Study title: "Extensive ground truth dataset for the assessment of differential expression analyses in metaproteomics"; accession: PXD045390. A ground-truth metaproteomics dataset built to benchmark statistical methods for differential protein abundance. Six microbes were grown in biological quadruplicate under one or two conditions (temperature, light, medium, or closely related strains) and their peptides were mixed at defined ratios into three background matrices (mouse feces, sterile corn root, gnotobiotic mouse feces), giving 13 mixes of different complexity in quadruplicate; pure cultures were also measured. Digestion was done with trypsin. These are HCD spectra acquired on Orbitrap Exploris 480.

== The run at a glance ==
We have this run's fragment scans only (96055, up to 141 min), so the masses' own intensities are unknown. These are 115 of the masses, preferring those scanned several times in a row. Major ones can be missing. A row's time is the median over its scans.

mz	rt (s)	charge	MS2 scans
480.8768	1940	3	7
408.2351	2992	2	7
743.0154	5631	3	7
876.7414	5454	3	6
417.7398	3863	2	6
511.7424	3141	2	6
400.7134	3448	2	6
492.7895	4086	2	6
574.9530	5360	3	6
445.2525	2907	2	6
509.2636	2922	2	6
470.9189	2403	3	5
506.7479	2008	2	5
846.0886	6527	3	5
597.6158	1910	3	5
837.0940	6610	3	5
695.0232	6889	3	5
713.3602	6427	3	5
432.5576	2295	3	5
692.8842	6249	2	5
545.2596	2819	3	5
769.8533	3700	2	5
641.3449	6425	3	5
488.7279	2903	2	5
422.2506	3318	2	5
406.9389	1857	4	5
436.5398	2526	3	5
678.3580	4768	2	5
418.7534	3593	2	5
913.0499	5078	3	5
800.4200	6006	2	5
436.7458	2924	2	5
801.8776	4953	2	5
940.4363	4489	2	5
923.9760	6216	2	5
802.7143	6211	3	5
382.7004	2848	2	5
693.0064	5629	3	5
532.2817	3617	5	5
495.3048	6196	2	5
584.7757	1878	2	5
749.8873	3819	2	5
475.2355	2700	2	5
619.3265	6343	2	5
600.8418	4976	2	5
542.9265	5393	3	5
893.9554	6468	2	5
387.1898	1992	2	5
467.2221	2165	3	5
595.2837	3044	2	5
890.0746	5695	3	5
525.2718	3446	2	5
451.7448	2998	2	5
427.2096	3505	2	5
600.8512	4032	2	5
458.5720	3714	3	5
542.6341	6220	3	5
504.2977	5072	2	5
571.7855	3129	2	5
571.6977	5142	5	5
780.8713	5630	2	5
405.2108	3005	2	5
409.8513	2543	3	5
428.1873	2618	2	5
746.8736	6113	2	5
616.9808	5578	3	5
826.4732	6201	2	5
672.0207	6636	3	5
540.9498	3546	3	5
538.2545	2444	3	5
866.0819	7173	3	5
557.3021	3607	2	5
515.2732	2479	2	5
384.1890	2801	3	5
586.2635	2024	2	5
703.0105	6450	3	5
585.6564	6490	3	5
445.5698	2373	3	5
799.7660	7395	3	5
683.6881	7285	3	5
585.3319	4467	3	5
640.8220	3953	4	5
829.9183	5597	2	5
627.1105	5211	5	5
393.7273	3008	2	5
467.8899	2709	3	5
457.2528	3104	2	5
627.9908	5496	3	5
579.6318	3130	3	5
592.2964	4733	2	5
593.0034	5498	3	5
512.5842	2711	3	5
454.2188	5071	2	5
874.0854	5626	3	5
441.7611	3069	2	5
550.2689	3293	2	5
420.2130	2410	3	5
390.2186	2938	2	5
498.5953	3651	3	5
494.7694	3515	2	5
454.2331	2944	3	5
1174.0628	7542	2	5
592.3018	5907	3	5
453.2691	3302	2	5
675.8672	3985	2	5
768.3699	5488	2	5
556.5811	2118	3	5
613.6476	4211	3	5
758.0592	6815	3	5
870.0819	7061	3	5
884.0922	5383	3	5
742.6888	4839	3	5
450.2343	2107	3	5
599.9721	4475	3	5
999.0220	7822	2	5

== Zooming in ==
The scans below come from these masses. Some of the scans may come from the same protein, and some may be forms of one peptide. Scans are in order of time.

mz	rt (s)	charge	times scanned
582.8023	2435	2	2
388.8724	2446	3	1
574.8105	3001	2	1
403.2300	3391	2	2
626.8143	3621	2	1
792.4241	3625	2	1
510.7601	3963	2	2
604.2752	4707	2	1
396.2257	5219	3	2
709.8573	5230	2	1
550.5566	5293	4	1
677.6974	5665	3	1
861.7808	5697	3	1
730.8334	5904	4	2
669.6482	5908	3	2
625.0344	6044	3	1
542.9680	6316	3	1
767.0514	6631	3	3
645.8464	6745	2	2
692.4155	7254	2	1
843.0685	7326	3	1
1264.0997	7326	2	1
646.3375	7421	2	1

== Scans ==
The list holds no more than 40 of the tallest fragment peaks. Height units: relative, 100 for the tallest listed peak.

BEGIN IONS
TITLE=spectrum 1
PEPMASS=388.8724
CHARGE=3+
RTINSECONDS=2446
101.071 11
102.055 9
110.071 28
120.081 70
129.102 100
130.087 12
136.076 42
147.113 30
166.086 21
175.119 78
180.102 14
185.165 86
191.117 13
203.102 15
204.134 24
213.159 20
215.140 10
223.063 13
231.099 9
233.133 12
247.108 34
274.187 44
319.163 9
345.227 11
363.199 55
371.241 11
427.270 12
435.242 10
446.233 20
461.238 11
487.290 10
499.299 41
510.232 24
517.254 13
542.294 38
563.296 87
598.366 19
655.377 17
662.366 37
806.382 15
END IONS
Likeliest peptide: KANLDLM[+15.9949]STR
Chance of being right: 0.99
Other possibilities: none
Fragment matches: y1 175.12, y4-NH3^2+ 247.11, y3 363.20, b4 427.27, y4-CH4SO 446.23, y4 510.23, b5 542.29, b6 655.38

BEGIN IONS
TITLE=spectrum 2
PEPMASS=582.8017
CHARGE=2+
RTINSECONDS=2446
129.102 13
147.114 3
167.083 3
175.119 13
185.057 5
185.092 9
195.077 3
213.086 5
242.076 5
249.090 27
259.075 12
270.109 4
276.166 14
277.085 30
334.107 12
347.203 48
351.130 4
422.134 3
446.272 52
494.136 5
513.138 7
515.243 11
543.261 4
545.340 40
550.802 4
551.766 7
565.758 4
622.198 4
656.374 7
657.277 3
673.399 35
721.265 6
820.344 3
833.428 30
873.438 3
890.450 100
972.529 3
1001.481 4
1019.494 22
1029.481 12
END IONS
Likeliest peptide: KANLDLM[+15.9949]STR
Chance of being right: 0.60
Other possibilities: none
Fragment matches: y1 175.12, y2 276.17, prec-CH4SO^2+ 550.80, y7-H2O 833.43, y9-NH3 1019.49
Further peaks fit a co-eluting peptide: M[+15.9949]EGC[+57.0215]QVVATR (2+), giving b2 277.09, b3 334.11, y3 347.20, y4 446.27, b4 494.14, y5 545.34, b5 622.20, y6 673.40, b6 721.27, y8 890.45

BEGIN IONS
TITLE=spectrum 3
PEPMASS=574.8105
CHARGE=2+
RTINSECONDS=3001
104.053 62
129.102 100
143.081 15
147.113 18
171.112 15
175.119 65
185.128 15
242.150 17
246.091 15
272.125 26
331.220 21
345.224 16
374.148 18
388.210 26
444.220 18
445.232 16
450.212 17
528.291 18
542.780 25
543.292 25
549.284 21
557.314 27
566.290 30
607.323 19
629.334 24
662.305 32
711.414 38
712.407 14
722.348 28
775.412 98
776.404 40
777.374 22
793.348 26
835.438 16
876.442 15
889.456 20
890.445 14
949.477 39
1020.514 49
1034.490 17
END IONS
Likeliest peptide: KANLDLMSTR
Chance of being right: 0.99
Other possibilities: none
Fragment matches: imm(M) 104.05, y1 175.12, prec-NH3^2+ 566.29, y5 607.32, y6 722.35, y7 835.44, y8 949.48, y9 1020.51

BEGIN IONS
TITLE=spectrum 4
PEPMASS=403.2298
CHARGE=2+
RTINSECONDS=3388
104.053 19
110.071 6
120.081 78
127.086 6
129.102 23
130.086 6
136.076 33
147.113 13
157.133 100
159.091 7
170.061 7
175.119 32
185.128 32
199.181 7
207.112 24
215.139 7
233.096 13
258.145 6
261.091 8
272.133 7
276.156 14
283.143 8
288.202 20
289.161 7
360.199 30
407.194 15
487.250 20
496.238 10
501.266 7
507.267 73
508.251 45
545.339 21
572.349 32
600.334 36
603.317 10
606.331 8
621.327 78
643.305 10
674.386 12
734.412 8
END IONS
Likeliest peptide: ALLTMEK
Chance of being right: 0.98
Other possibilities: none
Fragment matches: imm(M) 104.05, y1-H2O 129.10, y1-NH3 130.09, y1 147.11, a2 157.13, b2 185.13, y2-H2O 258.15, y2 276.16, y3 407.19, y5-H2O 603.32, y5 621.33, y6 734.41
Further peaks fit a co-eluting peptide: SGKVDIVFANR (3+), giving y1 175.12, y2 289.16, y3 360.20, b5 487.25, y4 507.27, b6 600.33

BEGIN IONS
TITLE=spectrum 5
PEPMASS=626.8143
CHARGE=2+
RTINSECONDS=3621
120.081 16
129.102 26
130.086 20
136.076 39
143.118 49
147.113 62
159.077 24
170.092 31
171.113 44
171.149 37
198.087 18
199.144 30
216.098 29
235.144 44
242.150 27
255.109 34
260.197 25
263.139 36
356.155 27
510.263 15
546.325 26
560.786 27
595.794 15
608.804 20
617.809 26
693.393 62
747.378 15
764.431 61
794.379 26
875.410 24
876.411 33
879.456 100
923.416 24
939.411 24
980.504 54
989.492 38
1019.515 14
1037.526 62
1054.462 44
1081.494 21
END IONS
Likeliest peptide: GGTGTDAFNTAIK
Chance of being right: 0.99
Other possibilities: none
Fragment matches: imm(F) 120.08, y1-H2O 129.10, y1-NH3 130.09, y1 147.11, internal-GT 159.08, b3-H2O 198.09, b3 216.10, b4-H2O 255.11, y2 260.20, b5-H2O 356.16, y10-H2O^2+ 510.26, y5 546.33, y11-H2O^2+ 560.79, prec-H2O^2+ 617.81, y6 693.39, y7 764.43, y8 879.46, y9 980.50, y10-H2O 1019.52, y10 1037.53

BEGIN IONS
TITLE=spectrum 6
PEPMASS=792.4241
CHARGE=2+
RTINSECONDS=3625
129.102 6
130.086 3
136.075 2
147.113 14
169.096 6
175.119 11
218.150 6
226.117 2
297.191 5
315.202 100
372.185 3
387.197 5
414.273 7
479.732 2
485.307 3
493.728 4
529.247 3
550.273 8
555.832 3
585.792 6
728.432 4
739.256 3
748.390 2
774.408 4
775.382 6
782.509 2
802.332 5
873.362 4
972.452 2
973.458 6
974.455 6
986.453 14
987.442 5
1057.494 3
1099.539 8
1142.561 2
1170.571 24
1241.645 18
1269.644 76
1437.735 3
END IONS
Likeliest peptide: TEQDRGDALIAVPAK
Chance of being right: 0.99
Other possibilities: none
Fragment matches: y1-H2O 129.10, y1-NH3 130.09, y1 147.11, internal-PA 169.10, y2 218.15, y3-H2O 297.19, y3 315.20, y4 414.27, y5 485.31, b9^2+ 493.73, b10^2+ 550.27, y11^2+ 555.83, b11^2+ 585.79, y8 782.51, b7 802.33, b8 873.36, b9 986.45, b10 1099.54, b11 1170.57, a12 1241.65, b12 1269.64, b14 1437.74

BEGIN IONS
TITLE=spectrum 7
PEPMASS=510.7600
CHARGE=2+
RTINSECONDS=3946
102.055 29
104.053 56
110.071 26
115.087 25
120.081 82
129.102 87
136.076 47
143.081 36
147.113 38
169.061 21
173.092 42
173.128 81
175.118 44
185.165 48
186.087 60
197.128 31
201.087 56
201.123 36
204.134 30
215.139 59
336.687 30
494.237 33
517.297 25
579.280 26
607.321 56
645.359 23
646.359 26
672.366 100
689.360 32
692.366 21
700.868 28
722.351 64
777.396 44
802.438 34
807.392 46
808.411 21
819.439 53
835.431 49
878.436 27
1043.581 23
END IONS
Against scan 3, this peptide measures about 128.10 Da lighter. The peaks in common include that scan's y1, y5, y6 and y7.
Likeliest peptide: ANLDLMSTR
Chance of being right: 0.99
Other possibilities: none
Fragment matches: imm(M) 104.05, b2-NH3 169.06, y1 175.12, b2 186.09, y4 494.24, y5 607.32, y6 722.35, y7 835.43

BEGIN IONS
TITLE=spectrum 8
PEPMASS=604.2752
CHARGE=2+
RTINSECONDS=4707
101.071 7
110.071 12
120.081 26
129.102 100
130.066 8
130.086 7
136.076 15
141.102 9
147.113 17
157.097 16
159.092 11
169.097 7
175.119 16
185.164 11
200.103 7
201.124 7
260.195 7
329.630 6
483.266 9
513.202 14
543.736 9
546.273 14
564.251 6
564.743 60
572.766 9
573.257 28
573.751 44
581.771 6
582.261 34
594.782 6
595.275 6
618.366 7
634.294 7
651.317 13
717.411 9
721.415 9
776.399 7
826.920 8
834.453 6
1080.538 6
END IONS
Likeliest peptide: no peptide assigned

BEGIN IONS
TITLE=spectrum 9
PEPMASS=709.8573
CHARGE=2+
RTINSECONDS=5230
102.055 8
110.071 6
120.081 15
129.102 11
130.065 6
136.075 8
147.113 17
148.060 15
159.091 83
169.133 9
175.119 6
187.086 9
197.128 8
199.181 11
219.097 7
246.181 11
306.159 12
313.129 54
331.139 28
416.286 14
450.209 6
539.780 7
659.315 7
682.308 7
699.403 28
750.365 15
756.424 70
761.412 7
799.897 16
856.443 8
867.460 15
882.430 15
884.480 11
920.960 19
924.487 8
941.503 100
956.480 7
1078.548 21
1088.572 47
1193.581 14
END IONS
Likeliest peptide: GSWFGQGPGEGIVK
Chance of being right: 0.99
Other possibilities: none
Fragment matches: imm(E) 102.06, imm(F) 120.08, y1-H2O 129.10, y1 147.11, imm(W) 159.09, y2 246.18, b3-H2O 313.13, b3 331.14, y4 416.29, y7 699.40, y8 756.42, y9-NH3 867.46, y9 884.48, y10 941.50, y11 1088.57

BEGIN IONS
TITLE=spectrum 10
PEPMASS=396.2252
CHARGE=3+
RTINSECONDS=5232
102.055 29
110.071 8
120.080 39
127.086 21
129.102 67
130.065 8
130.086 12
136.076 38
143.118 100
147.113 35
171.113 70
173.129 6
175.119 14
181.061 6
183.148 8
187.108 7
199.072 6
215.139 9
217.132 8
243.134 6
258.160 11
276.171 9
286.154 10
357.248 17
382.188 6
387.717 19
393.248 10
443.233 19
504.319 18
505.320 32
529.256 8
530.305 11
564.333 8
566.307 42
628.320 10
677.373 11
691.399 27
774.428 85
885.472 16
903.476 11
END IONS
Likeliest peptide: IGLEPFHFVK
Chance of being right: 0.99
Other possibilities: none
Fragment matches: imm(E) 102.06, imm(H) 110.07, imm(F) 120.08, y1-H2O 129.10, y1-NH3 130.09, a2 143.12, y1 147.11, b2 171.11, internal-LE-CO 215.14, internal-LE 243.13, internal-PFH 382.19, y6^2+ 387.72, y3 393.25, y7-H2O^2+ 443.23, internal-PFHF 529.26, y4 530.31, internal-PFHFV 628.32, y5 677.37, y6 774.43, y7-H2O 885.47, y7 903.48

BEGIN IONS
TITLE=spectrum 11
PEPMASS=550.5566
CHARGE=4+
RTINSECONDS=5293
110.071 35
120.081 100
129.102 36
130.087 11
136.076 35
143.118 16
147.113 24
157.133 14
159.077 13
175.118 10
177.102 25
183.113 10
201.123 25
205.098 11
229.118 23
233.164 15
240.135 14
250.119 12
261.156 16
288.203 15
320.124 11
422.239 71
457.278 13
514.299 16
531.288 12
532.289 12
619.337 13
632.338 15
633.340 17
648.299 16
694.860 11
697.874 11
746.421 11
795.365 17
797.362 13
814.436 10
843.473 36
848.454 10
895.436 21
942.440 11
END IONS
Likeliest peptide: LDGAAAHIVIPANHTFLPVNK via the M+1 peak
Chance of being right: 0.90
Other possibilities: none
Fragment matches: imm(H) 110.07, imm(F) 120.08, y1-H2O 129.10, y1-NH3 130.09, y1 147.11, a2 201.12, b2 229.12, y2 261.16, y4 457.28, y11^2+ 619.34, b9 848.45

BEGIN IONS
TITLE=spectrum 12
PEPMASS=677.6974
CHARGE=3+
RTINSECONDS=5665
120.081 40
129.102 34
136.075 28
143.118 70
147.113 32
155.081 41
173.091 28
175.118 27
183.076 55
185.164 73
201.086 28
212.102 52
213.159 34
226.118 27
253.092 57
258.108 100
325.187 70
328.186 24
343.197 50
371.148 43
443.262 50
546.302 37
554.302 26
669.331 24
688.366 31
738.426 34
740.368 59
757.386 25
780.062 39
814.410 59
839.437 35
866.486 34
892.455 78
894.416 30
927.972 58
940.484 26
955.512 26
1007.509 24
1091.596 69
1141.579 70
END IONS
Likeliest peptide: DHVGFLAVTPQQAIEHIR
Chance of being right: 0.99
Other possibilities: none
Fragment matches: imm(F) 120.08, y1 175.12, b2 253.09, y5-H2O^2+ 325.19, y9^2+ 546.30, y4 554.30, b6 669.33, y6 738.43, b7 740.37, b8 839.44, y7 866.49, b9 940.48, y9 1091.60

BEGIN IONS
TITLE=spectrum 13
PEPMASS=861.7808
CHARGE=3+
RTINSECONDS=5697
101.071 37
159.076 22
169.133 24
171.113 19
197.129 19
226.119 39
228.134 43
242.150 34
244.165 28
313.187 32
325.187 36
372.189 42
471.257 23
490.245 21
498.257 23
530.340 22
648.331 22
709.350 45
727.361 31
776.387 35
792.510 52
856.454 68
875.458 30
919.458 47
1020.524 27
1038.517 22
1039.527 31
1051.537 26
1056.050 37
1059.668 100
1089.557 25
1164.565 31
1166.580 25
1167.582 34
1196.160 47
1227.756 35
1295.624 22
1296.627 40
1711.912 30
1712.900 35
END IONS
Likeliest peptide: GSVQVAGDGVPTILLADHQTTGGYPK via the M+2 peak
Chance of being right: 0.60
Other possibilities: none
Fragment matches: imm(Q) 101.07, b3-H2O 226.12, internal-VAG 228.13, y2 244.17, b4 372.19, b5 471.26, y16^2+ 856.45, y20^2+ 1020.52, y21^2+ 1056.05, y16 1711.91, b18-H2O 1712.90

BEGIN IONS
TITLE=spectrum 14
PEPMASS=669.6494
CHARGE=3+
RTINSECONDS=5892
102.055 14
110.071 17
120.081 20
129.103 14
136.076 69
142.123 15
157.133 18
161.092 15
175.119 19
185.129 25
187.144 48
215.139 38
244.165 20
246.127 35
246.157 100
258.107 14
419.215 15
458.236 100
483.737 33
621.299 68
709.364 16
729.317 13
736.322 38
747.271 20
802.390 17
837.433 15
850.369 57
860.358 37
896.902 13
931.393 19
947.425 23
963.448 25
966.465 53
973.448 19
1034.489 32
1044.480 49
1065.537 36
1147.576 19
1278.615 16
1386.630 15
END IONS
Likeliest peptide: ITDDFHMIALNDYPDAR
Chance of being right: 0.99
Other possibilities: none
Fragment matches: imm(H) 110.07, imm(F) 120.08, imm(Y) 136.08, internal-IA-CO 157.13, y1 175.12, internal-IA 185.13, a2 187.14, b2 215.14, y2 246.16, y4 458.24, y5 621.30, b6 729.32, y6 736.32, y7 850.37, b7 860.36, y15^2+ 896.90, y16^2+ 947.43, y8 963.45, b8 973.45, y9 1034.49, b9 1044.48, y10 1147.58, y11 1278.62, b12 1386.63

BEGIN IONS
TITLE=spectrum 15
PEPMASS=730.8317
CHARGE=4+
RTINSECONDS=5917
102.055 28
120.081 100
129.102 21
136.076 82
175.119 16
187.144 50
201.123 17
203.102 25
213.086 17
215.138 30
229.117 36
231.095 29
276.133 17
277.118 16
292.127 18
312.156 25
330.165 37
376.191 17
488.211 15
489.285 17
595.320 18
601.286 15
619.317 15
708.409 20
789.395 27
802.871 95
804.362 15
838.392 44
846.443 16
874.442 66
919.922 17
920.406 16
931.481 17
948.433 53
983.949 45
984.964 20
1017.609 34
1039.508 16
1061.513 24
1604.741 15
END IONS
Likeliest peptide: unassigned

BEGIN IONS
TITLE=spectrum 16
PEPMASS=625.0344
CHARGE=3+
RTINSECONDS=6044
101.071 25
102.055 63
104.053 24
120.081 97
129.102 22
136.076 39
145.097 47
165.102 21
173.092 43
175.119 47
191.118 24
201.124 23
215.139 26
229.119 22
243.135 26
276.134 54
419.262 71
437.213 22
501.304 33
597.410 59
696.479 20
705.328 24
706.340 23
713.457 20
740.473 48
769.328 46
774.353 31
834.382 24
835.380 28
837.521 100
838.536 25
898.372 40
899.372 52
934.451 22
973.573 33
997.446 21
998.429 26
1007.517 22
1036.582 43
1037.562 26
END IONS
Likeliest peptide: LARPPLDTTAPPILELR
Chance of being right: 0.60
Other possibilities: none
Fragment matches: imm(E) 102.06, y1 175.12, y7^2+ 419.26, y6 740.47, y7 837.52, b10 1036.58
Further peaks fit a co-eluting peptide: TAETELEVVEGM[+15.9949]QFDR (3+), giving b2 173.09, y3 437.21, y6 769.33, b7 774.35, y7 898.37, y8 997.45

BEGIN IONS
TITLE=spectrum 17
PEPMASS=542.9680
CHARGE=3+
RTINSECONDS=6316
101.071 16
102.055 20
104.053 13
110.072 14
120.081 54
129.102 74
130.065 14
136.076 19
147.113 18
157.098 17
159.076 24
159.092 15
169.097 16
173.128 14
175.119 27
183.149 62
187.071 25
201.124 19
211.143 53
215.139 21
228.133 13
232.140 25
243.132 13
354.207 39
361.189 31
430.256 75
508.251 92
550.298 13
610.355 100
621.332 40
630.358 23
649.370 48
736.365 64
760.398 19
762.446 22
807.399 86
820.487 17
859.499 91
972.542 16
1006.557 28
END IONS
Likeliest peptide: GVDKPLPIADLFEGR
Chance of being right: 0.99
Other possibilities: none
Fragment matches: imm(E) 102.06, imm(F) 120.08, a2 129.10, b2 157.10, internal-AD-CO 159.08, y1 175.12, internal-PL-CO 183.15, internal-AD 187.07, internal-PL 211.14, y2 232.14, b7^2+ 354.21, y4 508.25, b6 610.36, y5 621.33, y6 736.37, y7 807.40, b8 820.49, b10 1006.56
Further peaks fit a co-eluting peptide: AGVPLVLFDR (2+), giving b3 228.13, y4 550.30, y5 649.37, y6 762.45, y7 859.50

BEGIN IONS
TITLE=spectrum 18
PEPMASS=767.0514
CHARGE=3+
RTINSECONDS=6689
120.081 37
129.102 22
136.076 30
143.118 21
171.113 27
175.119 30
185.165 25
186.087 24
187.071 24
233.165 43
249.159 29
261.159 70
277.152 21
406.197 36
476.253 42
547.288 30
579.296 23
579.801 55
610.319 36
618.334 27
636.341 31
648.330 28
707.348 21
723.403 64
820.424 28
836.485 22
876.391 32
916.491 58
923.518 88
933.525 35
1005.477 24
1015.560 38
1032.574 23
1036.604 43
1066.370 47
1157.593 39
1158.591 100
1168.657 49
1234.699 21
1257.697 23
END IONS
Likeliest peptide: no peptide assigned
Some peaks fit a peptide that may have been co-isolated: IYELVNALAAPMTK (2+), giving b2 277.15, b3 406.20, y4 476.25, y5 547.29, y9 916.49, y10 1015.56

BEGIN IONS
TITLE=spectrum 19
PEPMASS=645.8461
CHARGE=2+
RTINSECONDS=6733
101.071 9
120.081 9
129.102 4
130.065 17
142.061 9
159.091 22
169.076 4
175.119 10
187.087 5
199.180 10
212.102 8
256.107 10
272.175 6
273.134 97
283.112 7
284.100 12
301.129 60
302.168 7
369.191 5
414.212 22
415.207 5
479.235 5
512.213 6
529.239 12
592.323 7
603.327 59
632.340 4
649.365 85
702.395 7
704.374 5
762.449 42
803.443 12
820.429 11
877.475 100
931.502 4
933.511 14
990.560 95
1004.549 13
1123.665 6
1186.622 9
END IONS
Likeliest peptide: NWIDIPITYR
Chance of being right: 0.99
Other possibilities: none
Fragment matches: imm(W) 159.09, y1 175.12, a2 273.13, b2-NH3 284.10, b2 301.13, b3 414.21, b4-NH3 512.21, b4 529.24, y5-NH3 632.34, y5 649.37, y6 762.45, y7 877.48, y8 990.56
Further peaks fit a co-eluting peptide: NNIHIIDLAQTVPMLSR (3+), giving b4 479.24, b5 592.32, y5 603.33, y6 702.40, y7 803.44, b7 820.43, y8 931.50, b8 933.51, b9 1004.55

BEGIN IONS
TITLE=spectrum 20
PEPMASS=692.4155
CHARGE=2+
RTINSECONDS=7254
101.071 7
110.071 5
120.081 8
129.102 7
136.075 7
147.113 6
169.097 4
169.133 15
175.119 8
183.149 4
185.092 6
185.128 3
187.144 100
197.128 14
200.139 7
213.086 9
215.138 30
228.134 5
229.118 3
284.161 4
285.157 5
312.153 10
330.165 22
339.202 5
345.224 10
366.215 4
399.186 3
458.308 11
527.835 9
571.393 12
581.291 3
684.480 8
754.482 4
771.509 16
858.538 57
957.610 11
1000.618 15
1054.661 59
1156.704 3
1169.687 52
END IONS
Likeliest peptide: TIDPVSSLIIGLR
Chance of being right: 0.99
Other possibilities: none
Fragment matches: y1 175.12, internal-DP-CO 185.09, a2 187.14, b2-H2O 197.13, internal-DP 213.09, b2 215.14, internal-ID 229.12, internal-PVS 284.16, b3-H2O 312.15, b3 330.17, y3 345.22, internal-DPVS 399.19, y4 458.31, y10^2+ 527.84, y5 571.39, y6 684.48, y7-NH3 754.48, y7 771.51, y8 858.54, y9 957.61, y10 1054.66, y11 1169.69

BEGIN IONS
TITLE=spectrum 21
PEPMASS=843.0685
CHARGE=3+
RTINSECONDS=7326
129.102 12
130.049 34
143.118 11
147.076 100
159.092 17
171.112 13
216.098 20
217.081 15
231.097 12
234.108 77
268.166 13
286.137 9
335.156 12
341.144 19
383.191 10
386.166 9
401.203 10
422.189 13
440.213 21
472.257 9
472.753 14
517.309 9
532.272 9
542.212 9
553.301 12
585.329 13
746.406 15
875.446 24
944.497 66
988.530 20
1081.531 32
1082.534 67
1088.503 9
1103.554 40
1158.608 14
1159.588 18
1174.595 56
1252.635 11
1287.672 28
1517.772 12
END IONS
Likeliest peptide: GGTGTDAFNTAIKEWTALGDVSTSQ
Chance of being right: 0.60
Other possibilities: none
Fragment matches: y1-NH3 130.05, y1 147.08, imm(W) 159.09, b3 216.10, y2-NH3 217.08, y2 234.11, y3 335.16, y4 422.19, internal-WTAL 472.26, b12-H2O 1088.50

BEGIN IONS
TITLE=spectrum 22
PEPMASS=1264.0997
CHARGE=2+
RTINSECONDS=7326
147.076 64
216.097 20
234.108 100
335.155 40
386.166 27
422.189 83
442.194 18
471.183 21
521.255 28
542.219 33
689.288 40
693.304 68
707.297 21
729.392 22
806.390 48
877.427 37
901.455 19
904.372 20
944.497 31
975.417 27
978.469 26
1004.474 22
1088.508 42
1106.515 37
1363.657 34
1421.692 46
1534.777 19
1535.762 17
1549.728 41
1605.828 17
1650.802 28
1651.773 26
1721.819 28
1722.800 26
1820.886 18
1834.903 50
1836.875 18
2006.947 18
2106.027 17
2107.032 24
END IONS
Against scan 5, this peptide measures about 1274.57 Da heavier. The peaks in common include scan 5's b3. Shifted by that mass: scan 5's y1 to 1421.69 (y13 here), y2 to 1534.78 (y14 here), y5 to 1820.89 (y17 here).
Likeliest peptide: GGTGTDAFNTAIKEWTALGDVSTSQ
Chance of being right: 0.99
Other possibilities: none
Fragment matches: y1 147.08, b3 216.10, y2 234.11, y3 335.16, y4 422.19, b6-H2O 471.18, y5 521.26, b7-H2O 542.22, b8-H2O 689.29, y7 693.30, b8 707.30, y8 806.39, y9 877.43, b10-H2O 904.37, b11-H2O 975.42, y10 978.47, b12-H2O 1088.51, b12 1106.52, b14 1363.66, y13 1421.69, y14 1534.78, b15 1549.73, y15 1605.83, b16 1650.80, b17 1721.82, y17 1820.89, b18 1834.90, b20 2006.95, b21 2106.03, b21 isotope 2107.03

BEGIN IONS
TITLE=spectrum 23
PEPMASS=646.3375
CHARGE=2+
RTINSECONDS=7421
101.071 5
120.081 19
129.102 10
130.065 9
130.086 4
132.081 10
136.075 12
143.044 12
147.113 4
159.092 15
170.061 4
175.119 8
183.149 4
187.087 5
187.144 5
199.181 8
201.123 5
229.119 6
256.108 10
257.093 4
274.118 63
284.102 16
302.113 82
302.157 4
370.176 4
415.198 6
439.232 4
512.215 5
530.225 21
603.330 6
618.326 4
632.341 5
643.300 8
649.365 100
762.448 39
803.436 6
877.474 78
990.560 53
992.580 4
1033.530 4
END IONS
Compared with scan 19, the neutral mass is about 0.98 Da heavier. Shared peaks include scan 19's y1, y5, y6, y7 and y8. Moved by the same mass: that scan's b2 to 302.11, b3 to 415.20, b4 to 530.23.
Likeliest peptide: N[+0.9840]WIDIPITYR
Chance of being right: 0.99
Other possibilities: none
Fragment matches: imm(Y) 136.08, imm(W) 159.09, y1 175.12, internal-ID-CO 201.12, internal-ID 229.12, a2 274.12, b2-H2O 284.10, b2 302.11, b3 415.20, y3 439.23, b4-H2O 512.22, b4 530.23, y5-NH3 632.34, b5 643.30, y5 649.37, y6 762.45, y7 877.47, y8 990.56

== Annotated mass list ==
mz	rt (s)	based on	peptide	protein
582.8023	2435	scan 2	KANLDLM[+15.9949]STR (uncertain)	Transmembrane protein (Q1MCS3), if the peptide is right
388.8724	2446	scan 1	KANLDLM[+15.9949]STR	Transmembrane protein (Q1MCS3)
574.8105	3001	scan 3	KANLDLMSTR	Transmembrane protein (Q1MCS3)
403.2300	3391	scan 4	ALLTMEK	Transmembrane protein (Q1MCS3)
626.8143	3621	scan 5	GGTGTDAFNTAIK	Transmembrane protein (Q1MCS3)
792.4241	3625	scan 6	TEQDRGDALIAVPAK	Transmembrane protein (Q1MCS3)
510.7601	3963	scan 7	ANLDLMSTR	Transmembrane protein (Q1MCS3)
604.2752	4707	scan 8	unknown	-
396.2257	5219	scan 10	IGLEPFHFVK	ftsW
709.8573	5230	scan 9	GSWFGQGPGEGIVK	ftsW
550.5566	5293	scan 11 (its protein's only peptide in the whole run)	LDGAAAHIVIPANHTFLPVNK via the M+1 peak	Lipase (Q1MLJ7) (rests on one peptide)
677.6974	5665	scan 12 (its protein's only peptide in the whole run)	DHVGFLAVTPQQAIEHIR	Carboxyltransferase domain-containing protein (Q1MGH0) (rests on one peptide)
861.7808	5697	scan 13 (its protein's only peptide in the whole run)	GSVQVAGDGVPTILLADHQTTGGYPK via the M+2 peak (uncertain)	Carboxyltransferase domain-containing protein (Q1MGH0), if the peptide is right (rests on one peptide)
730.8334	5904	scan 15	unknown	-
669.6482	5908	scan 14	ITDDFHMIALNDYPDAR	Transmembrane protein (Q1MCS3)
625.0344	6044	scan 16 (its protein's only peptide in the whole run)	LARPPLDTTAPPILELR (uncertain)	Substrate-binding component of ABC transporter (Q1M334), if the peptide is right (rests on one peptide)
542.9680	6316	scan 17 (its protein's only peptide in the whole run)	GVDKPLPIADLFEGR	Four-carbon acid sugar kinase family protein (Q1M8S0) (rests on one peptide)
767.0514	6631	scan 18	unknown	-
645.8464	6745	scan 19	NWIDIPITYR	Transmembrane protein (Q1MCS3)
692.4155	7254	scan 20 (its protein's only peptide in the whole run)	TIDPVSSLIIGLR	Lipase (Q1MLJ7) (rests on one peptide)
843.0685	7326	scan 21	GGTGTDAFNTAIKEWTALGDVSTSQ (uncertain)	Transmembrane protein (Q1MCS3), if the peptide is right
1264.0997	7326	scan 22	GGTGTDAFNTAIKEWTALGDVSTSQ	Transmembrane protein (Q1MCS3)
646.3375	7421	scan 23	N[+0.9840]WIDIPITYR	Transmembrane protein (Q1MCS3)

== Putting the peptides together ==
- Scans 1, 3, 4, 5, 6, 7, 14, 19, 22 and 23: 8 peptides of Transmembrane protein (RL3767, Q1MCS3, Rhizobium johnstonii). These scans cover residues 764-815 and 820-851 of its 851 residues. Scans 2 and 21 may belong here too.
- Scans 9 and 10: 2 peptides of Probable peptidoglycan glycosyltransferase FtsW (ftsW, Q1ME32, Rhizobium johnstonii). These scans cover residues 47-56 and 241-254 of its 384 residues.
- Scans 11 and 20: 2 peptides of Lipase (RL0662, Q1MLJ7, Rhizobium johnstonii). These scans cover residues 156-168 and 182-202 of its 219 residues.